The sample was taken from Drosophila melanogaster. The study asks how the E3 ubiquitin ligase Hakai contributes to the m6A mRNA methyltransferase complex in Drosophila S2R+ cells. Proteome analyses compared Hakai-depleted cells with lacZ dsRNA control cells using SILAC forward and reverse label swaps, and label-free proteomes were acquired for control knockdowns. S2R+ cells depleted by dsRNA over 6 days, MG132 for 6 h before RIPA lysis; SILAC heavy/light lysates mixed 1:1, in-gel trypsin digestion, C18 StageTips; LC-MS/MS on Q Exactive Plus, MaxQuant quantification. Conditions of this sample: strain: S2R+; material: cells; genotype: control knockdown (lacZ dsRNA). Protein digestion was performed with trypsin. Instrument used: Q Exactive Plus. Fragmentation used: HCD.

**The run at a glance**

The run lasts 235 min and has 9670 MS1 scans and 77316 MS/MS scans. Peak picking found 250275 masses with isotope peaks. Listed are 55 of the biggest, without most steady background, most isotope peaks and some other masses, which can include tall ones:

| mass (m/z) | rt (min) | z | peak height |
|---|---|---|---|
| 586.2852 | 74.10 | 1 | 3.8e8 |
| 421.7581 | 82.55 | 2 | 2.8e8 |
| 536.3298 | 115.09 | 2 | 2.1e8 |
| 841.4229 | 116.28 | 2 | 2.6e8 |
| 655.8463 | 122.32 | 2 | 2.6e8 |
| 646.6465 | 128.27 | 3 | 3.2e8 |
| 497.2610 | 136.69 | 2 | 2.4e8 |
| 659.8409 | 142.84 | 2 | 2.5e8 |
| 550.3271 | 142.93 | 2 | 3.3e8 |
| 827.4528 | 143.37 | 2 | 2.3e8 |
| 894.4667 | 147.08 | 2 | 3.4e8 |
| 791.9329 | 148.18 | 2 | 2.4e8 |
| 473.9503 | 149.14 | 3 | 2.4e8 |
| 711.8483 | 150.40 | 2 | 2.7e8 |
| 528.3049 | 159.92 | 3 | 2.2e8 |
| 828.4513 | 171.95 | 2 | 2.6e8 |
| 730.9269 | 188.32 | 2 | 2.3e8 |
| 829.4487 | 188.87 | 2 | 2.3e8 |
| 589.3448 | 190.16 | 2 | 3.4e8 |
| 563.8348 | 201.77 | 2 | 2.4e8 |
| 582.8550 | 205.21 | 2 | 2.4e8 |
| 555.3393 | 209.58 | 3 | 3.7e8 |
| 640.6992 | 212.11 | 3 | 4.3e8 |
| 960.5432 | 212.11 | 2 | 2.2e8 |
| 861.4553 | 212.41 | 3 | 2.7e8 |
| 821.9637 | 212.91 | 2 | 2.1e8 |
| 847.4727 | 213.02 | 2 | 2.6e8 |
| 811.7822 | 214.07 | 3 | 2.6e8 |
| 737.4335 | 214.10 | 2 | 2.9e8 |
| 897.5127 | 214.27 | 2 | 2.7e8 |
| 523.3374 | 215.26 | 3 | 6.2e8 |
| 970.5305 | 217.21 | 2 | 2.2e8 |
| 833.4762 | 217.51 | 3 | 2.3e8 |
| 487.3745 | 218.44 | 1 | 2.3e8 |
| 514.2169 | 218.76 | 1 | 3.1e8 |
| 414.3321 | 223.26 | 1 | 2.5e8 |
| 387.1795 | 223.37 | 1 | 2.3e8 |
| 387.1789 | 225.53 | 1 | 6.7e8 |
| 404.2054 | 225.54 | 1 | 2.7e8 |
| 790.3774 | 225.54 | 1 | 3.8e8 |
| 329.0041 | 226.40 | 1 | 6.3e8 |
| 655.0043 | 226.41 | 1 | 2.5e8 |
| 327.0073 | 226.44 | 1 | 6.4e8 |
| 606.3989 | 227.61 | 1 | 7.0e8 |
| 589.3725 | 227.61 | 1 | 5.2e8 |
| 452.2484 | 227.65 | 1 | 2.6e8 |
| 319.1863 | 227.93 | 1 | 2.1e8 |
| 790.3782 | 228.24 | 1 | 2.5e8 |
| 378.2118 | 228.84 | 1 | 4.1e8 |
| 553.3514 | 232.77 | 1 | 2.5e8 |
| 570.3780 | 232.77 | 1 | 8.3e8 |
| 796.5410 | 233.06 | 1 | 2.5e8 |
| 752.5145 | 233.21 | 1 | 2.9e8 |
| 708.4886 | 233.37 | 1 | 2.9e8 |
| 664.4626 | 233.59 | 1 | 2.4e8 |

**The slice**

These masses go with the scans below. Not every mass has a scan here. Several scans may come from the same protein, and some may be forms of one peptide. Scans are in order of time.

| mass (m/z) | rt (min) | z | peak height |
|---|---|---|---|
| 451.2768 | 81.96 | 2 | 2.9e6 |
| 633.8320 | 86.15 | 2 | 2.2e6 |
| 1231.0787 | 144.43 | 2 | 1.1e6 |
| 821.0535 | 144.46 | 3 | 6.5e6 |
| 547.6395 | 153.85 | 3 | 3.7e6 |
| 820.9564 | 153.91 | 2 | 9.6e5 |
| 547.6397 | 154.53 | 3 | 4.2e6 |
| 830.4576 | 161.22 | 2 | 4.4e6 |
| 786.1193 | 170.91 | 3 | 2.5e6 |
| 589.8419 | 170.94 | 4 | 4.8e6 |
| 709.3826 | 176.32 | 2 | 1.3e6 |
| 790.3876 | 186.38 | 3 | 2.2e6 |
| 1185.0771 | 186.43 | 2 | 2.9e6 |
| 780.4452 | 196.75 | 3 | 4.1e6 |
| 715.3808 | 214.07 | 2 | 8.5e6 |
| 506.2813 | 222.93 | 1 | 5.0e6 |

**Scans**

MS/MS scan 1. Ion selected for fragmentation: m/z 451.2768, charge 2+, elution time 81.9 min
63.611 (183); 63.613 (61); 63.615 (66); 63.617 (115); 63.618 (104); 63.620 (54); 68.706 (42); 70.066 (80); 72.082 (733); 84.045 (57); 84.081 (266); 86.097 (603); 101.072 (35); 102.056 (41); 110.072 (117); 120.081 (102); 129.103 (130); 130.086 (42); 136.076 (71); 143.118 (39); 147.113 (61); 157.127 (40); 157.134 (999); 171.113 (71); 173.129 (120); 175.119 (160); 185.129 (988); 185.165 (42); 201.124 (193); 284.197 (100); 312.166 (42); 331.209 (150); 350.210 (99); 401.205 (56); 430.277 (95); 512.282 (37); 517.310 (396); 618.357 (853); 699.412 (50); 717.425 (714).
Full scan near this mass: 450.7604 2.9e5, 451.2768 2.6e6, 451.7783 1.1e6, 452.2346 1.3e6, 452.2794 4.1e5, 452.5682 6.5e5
Peak assignments:
imm. V 72.082
imm. L/I 86.097
a2 157.134
internal VT-CO 173.129
y1 175.119
b2 185.129
internal VT 201.124
b3 284.197
y3 331.209
y7-H2O^2 350.210
y4 430.277
y5 517.310
y6 618.357
y7-H2O 699.412
y7 717.425
Proposed peptides:
1. ALVTSVGVR - 0.99
Source protein: Uncharacterized protein, isoform C (BEST:GM10035, Q7PLP5)

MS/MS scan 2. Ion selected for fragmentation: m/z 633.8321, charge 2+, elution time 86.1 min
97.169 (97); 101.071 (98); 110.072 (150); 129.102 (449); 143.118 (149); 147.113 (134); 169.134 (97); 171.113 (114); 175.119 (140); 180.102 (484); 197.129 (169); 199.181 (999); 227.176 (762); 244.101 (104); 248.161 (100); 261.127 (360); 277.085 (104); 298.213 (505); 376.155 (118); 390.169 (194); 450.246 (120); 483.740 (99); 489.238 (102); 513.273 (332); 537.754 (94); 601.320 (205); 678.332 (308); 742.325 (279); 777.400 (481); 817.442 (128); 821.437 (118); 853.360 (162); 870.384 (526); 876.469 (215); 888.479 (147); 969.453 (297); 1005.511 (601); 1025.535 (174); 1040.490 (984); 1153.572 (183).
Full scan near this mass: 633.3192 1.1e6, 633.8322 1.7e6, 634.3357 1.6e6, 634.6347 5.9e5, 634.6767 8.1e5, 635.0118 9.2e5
Peak assignments:
imm. Q 101.071
y1-H2O 129.102
internal AV-CO 143.118
y1 147.113
internal AV 171.113
a2 199.181
b2 227.176
y2 248.161
b3 298.213
y6 742.325
y7-NH3 853.360
y7 870.384
y8 969.453
y9 1040.490
y10 1153.572
Proposed peptides:
1. ILAVQSDEYTK - 0.99
Source protein: Uncharacterized protein, isoform C (BEST:GM10035, Q7PLP5)
Further peaks fit a co-eluting peptide: IM[Oxidation]EVVNNFQR [z=2] - y1 175.119, b2 261.127, b3 390.169, y3 450.246, b4 489.238, y5 678.332, y6 777.400, y7 876.469, y8 1005.511

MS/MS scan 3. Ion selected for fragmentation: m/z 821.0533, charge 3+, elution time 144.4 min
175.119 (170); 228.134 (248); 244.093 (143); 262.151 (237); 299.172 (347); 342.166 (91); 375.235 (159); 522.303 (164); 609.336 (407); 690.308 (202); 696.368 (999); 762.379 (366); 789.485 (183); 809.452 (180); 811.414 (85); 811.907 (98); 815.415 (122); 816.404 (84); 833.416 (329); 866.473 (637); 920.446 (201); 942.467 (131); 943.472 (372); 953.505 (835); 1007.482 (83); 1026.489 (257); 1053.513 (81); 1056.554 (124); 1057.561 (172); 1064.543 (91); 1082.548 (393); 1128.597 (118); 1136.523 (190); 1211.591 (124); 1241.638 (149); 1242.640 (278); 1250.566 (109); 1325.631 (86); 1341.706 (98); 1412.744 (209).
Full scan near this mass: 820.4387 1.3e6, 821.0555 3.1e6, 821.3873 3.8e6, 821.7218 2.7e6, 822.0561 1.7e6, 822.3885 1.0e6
Peak assignments:
y1 175.119
internal NI 228.134
internal NE 244.093
y2 262.151
internal NIA 299.172
y3 375.235
y4 522.303
y5 609.336
b12^2 690.308
y6 696.368
b6 762.379
y7 809.452
b7 833.416
y8 866.473
b8 920.446
y9 953.505
b9 1007.482
y10-H2O 1064.543
y10 1082.548
b10 1136.523
y11 1211.591
b11 1250.566
y12 1325.631
Proposed peptides:
1. KYNENIASSENEESGLSSFLSR - 0.99
Source protein: Uncharacterized protein, isoform C (BEST:GM10035, Q7PLP5)

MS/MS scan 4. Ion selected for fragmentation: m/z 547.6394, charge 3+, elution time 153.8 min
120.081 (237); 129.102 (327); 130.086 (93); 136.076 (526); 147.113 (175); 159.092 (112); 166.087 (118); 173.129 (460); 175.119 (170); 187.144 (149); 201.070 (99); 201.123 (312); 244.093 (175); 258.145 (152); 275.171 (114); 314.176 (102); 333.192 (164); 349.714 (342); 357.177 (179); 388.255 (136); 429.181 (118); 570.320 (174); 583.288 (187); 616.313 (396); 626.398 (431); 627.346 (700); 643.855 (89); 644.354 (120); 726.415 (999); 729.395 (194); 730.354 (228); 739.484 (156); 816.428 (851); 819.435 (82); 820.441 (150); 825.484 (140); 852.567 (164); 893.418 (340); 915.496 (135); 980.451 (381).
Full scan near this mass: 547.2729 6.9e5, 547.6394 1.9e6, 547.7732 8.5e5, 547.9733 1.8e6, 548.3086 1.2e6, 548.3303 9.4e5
Peak assignments:
y1-H2O 129.102
y1-NH3 130.086
y1 147.113
internal SL-CO 173.129
internal SL 201.123
y2-NH3 258.145
y2 275.171
b5^2 314.176
y3 388.255
internal SLC[Nethylmaleimide] 429.181
internal LC[Nethylmaleimide]IQ 583.288
y4 616.313
b5 627.346
b6 726.415
y5 729.395
y6 816.428
b7 825.484
y7 915.496
Proposed peptides:
1. LLREDVVSLC[Nethylmaleimide]IQK - 0.99
Source protein: Uncharacterized protein, isoform C (BEST:GM10035, Q7PLP5)
Further peaks fit a co-eluting peptide: NEILPLLQR [z=2] - y1 175.119, b2 244.093, b3 357.177, y5 626.398, y6 739.484, y7 852.567

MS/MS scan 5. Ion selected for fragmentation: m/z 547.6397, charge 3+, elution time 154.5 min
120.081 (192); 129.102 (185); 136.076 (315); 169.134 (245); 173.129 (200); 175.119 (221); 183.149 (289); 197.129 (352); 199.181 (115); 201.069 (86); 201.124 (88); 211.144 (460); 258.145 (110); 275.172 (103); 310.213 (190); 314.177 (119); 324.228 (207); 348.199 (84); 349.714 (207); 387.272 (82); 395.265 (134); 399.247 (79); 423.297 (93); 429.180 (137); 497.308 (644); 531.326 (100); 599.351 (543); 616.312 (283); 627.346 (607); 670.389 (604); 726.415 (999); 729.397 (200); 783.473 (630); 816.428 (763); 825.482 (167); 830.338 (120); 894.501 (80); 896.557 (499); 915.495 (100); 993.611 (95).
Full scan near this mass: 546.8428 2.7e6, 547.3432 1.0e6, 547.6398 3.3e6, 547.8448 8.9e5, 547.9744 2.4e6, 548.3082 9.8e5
Same precursor as scan 4. Shared peaks include scan 4's b5^2, b6, b7, y2, y4, y5, y6 and y7.
Peak assignments:
y1-H2O 129.102
a2 199.181
y2-NH3 258.145
y2 275.172
b5^2 314.177
internal SLC[Nethylmaleimide] 429.180
a5 599.351
y4 616.312
b5 627.346
b6 726.415
y5 729.397
y6 816.428
b7 825.482
b8-H2O 894.501
y7 915.495
Proposed peptides:
1. LLREDVVSLC[Nethylmaleimide]IQK - 0.99
Source protein: Uncharacterized protein, isoform C (BEST:GM10035, Q7PLP5)

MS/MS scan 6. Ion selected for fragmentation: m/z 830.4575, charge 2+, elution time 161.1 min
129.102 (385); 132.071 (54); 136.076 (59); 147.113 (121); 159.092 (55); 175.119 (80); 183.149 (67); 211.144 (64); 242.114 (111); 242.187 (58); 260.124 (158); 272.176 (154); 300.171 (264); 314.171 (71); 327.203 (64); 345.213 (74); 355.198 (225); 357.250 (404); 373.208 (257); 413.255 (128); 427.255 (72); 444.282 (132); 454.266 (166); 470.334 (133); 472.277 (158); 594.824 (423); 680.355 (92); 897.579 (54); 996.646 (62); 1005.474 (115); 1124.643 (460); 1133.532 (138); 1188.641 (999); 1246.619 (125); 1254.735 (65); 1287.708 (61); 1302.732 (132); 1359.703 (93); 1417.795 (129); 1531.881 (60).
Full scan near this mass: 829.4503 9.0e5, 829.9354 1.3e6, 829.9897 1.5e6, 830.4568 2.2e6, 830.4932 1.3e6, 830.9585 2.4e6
Peak assignments:
y1 175.119
b3-H2O 242.114
b3 260.124
a4 345.213
b4-H2O 355.198
b4 373.208
a5 444.282
b5-H2O 454.266
b5 472.277
y10^2 594.824
b7-NH3 680.355
y10-CH4SO 1124.643
y10 1188.641
y11 1287.708
Proposed peptides:
1. TGTLVPQQM[Oxidation]ILSSLR - 0.90
Source protein: Plum (CG6490, H5ZV05)
Further peaks fit a co-eluting peptide: KLYEEVNTLVLPIK [z=2] - y1 147.113, b2 242.187, y3 357.250, y4 470.334, y8 897.579, y9 996.646, y11 1254.735, b11 1302.732, y12 1417.795

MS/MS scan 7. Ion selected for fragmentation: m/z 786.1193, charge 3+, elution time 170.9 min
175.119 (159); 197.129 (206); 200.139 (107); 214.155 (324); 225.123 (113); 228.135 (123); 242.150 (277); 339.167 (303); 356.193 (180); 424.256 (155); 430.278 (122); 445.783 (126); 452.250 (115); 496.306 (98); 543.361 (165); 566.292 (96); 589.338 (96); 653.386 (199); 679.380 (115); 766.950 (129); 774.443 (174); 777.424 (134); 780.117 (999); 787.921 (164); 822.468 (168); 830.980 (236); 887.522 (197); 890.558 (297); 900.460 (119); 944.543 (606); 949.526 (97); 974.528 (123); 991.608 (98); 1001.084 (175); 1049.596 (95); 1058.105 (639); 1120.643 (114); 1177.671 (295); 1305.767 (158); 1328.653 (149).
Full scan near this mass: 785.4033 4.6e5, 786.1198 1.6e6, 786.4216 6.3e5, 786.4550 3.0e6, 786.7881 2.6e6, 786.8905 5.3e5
Peak assignments:
y1 175.119
internal LN-CO 200.139
a2 214.155
b2-NH3 225.123
internal LN 228.135
b2 242.150
b3-NH3 339.167
b3 356.193
y4 430.278
y8^2 445.783
b4-NH3 452.250
y9^2 496.306
y5 543.361
b5-NH3 566.292
y11^2 589.338
y12^2 653.386
b6-NH3 679.380
y14^2 766.950
prec-H2O^3 780.117
y15-NH3^2 822.468
y15^2 830.980
y16^2 887.522
y8 890.558
y17^2 944.543
y9 991.608
y18^2 1001.084
y19-NH3^2 1049.596
y19^2 1058.105
y10 1120.643
y11 1177.671
y12 1305.767
Proposed peptides:
1. QLNINIQNIKGETPLHIAIAR - 0.99
Source protein: Uncharacterized protein, isoform C (BEST:GM10035, Q7PLP5)

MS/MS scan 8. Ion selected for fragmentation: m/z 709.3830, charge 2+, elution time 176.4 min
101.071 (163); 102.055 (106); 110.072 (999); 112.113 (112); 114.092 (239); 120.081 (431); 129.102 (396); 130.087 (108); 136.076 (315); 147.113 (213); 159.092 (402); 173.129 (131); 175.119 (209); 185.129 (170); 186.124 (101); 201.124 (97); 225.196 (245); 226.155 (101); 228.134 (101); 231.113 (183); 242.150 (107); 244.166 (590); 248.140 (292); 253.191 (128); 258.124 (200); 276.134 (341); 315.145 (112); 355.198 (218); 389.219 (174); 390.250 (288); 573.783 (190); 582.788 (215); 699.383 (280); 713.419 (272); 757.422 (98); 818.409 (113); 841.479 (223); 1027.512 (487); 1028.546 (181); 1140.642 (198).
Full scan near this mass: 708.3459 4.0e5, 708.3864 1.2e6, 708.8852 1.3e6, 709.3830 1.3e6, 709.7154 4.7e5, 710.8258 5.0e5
Peak assignments:
a1 101.071
imm. E 102.055
imm. F 120.081
y1-H2O 129.102
y1-NH3 130.087
y1 147.113
imm. W 159.092
y2-H2O 226.155
internal QV 228.134
internal QL 242.150
y2 244.166
a2 248.140
b2-H2O 258.124
b2 276.134
internal WQ 315.145
y3-H2O 355.198
b3 389.219
prec-H2O^2 699.383
y6 713.419
y7 841.479
y9 1140.642
Proposed peptides:
1. QFIWQLQVEPK via the M+2 peak - 0.65
2. QFIWQ[Deamidated]LQVEPK via the M+1 peak - 0.25
A deamidated peptide is hard to tell from a heavier isotope of the unmodified one.
Source protein: Plum (CG6490, H5ZV05)

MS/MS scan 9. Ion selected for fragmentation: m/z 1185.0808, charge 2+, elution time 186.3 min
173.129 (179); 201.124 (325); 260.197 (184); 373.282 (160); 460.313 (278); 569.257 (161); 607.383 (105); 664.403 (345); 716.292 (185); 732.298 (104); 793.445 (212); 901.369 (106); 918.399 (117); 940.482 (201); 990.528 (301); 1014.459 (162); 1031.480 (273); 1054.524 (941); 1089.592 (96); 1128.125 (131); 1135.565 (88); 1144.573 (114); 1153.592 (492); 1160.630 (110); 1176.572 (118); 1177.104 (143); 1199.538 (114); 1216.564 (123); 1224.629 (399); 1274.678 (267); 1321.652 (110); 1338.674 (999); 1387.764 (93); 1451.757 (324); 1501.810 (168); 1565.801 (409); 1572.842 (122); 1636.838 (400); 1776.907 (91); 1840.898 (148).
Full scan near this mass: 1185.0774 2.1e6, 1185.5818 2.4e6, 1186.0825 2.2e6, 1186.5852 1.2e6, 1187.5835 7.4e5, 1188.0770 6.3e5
Peak assignments:
a2 173.129
b2 201.124
y2 260.197
y3 373.282
y4 460.313
b6-NH3 569.257
y5 607.383
y6 664.403
b7-NH3 716.292
y7 793.445
b9-NH3 901.369
b9 918.399
y8 940.482
y9-CH4SO 990.528
b10-NH3 1014.459
b10 1031.480
y9 1054.524
y10-CH4SO 1089.592
y10 1153.592
y11-CH4SO 1160.630
prec-NH3^2 1176.572
b12-NH3 1199.538
b12 1216.564
y11 1224.629
y12-CH4SO 1274.678
y12-NH3 1321.652
y12 1338.674
y13-CH4SO 1387.764
y13 1451.757
y14-CH4SO 1501.810
y14 1565.801
y15-CH4SO 1572.842
y15 1636.838
y17-CH4SO 1776.907
y17 1840.898
Proposed peptides:
1. SLVDNGM[Oxidation]ANINAVNM[Oxidation]EGFSLLK - 0.99
Source protein: Uncharacterized protein, isoform C (BEST:GM10035, Q7PLP5)

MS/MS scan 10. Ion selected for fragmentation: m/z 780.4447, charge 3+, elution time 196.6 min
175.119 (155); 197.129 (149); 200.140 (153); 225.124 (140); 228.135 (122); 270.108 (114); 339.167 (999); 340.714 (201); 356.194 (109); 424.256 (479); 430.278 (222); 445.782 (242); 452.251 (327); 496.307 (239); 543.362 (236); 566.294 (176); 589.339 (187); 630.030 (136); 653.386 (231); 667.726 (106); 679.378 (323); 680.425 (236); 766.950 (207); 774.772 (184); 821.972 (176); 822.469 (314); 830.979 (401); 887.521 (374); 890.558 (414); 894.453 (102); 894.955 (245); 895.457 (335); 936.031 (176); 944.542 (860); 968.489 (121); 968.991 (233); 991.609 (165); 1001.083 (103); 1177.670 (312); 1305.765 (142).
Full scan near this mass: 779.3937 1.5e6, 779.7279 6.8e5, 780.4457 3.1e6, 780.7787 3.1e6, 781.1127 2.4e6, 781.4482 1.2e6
Against scan 7, this peptide measures about 17.02 Da lighter. Recurring here: that scan's y11^2, y12, y12^2, y14^2, y15^2, y16^2, y17^2 and y18^2. Shifted by that mass: that scan's b2 to 225.124, b3 to 339.167.
Peak assignments:
y1 175.119
a2 197.129
internal LN-CO 200.140
b2 225.124
internal LN 228.135
b3 339.167
y6^2 340.714
internal NIQ 356.194
a4 424.256
y4 430.278
y8^2 445.782
b4 452.251
y9^2 496.307
y5 543.362
b5 566.294
y11^2 589.339
y12^2 653.386
y18^3 667.726
b6 679.378
y6 680.425
y14^2 766.950
prec-NH3^3 774.772
y15-H2O^2 821.972
y15-NH3^2 822.469
y15^2 830.979
y16^2 887.521
y8 890.558
y17-NH3^2 936.031
y17^2 944.542
y9 991.609
y18^2 1001.083
y11 1177.670
y12 1305.765
Proposed peptides:
1. [Gln->pyro-Glu]-QLNINIQNIKGETPLHIAIAR - 0.99
Source protein: Uncharacterized protein, isoform C (BEST:GM10035, Q7PLP5)

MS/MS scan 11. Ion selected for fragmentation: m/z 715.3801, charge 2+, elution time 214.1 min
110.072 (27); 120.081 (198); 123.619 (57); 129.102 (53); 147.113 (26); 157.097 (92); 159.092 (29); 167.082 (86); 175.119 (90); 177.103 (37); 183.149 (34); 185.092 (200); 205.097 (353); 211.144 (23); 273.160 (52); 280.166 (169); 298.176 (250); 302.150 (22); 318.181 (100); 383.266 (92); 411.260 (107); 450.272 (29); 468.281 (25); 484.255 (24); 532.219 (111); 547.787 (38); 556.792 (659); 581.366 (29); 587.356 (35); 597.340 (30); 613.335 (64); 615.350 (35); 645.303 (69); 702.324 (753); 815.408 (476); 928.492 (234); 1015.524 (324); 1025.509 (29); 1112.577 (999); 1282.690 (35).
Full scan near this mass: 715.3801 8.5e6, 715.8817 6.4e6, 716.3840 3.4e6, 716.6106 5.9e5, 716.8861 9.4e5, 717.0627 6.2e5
Peak assignments:
imm. F 120.081
internal PS-CO 157.097
internal PS-H2O 167.082
y1 175.119
a2 177.103
internal LP-CO 183.149
internal PS 185.092
b2 205.097
internal LP 211.144
internal LPS-H2O 280.166
internal LPS 298.176
b3 318.181
internal LPSL 411.260
internal PSLLG 468.281
b5-H2O 484.255
y3 532.219
y9-H2O^2 547.787
y9^2 556.792
internal PSLLGI 581.366
a6 587.356
b6-H2O 597.340
y10^2 613.335
b6 615.350
y4 645.303
y5 702.324
y6 815.408
y7 928.492
y8 1015.524
y9 1112.577
y11 1282.690
Proposed peptides:
1. FGLPSLLGIC[Nethylmaleimide]ER - 0.99
Source protein: Uncharacterized protein, isoform C (BEST:GM10035, Q7PLP5)

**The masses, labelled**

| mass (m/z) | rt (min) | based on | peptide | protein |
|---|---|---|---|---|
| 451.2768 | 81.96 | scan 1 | ALVTSVGVR | Uncharacterized protein, isoform C (Q7PLP5) |
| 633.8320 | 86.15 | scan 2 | ILAVQSDEYTK | Uncharacterized protein, isoform C (Q7PLP5) |
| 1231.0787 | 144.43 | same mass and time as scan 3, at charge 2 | KYNENIASSENEESGLSSFLSR | Uncharacterized protein, isoform C (Q7PLP5) |
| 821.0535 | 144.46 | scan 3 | KYNENIASSENEESGLSSFLSR | Uncharacterized protein, isoform C (Q7PLP5) |
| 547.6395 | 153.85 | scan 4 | LLREDVVSLC[Nethylmaleimide]IQK | Uncharacterized protein, isoform C (Q7PLP5) |
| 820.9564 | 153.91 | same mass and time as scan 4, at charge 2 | LLREDVVSLC[Nethylmaleimide]IQK | Uncharacterized protein, isoform C (Q7PLP5) |
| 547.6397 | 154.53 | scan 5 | LLREDVVSLC[Nethylmaleimide]IQK | Uncharacterized protein, isoform C (Q7PLP5) |
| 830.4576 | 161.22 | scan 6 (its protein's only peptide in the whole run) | TGTLVPQQM[Oxidation]ILSSLR | Plum (H5ZV05) (rests on one peptide) |
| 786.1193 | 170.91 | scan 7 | QLNINIQNIKGETPLHIAIAR | Uncharacterized protein, isoform C (Q7PLP5) |
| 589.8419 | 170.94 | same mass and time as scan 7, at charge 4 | QLNINIQNIKGETPLHIAIAR | Uncharacterized protein, isoform C (Q7PLP5) |
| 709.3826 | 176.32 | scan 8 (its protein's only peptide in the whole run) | QFIWQLQVEPK via the M+2 peak (uncertain) | Plum (H5ZV05) (rests on one peptide) |
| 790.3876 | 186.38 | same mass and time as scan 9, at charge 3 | SLVDNGM[Oxidation]ANINAVNM[Oxidation]EGFSLLK | Uncharacterized protein, isoform C (Q7PLP5) |
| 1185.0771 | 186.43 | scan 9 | SLVDNGM[Oxidation]ANINAVNM[Oxidation]EGFSLLK | Uncharacterized protein, isoform C (Q7PLP5) |
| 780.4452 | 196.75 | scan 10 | [Gln->pyro-Glu]-QLNINIQNIKGETPLHIAIAR | Uncharacterized protein, isoform C (Q7PLP5) |
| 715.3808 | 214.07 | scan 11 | FGLPSLLGIC[Nethylmaleimide]ER | Uncharacterized protein, isoform C (Q7PLP5) |
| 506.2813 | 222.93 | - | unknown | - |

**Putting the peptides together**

- Scans 1, 2, 3, 4, 5, 7, 9, 10 and 11: 7 peptides of Uncharacterized protein, isoform C (BEST:GM10035, Q7PLP5). These scans cover residues 17-27, 38-59, 150-170, 233-245, 276-297 and 355-375 of its 1124 residues.
- Scans 6 and 8: 2 peptides of Plum (CG6490, H5ZV05). These scans cover residues 244-254 and 534-548 of its 1298 residues.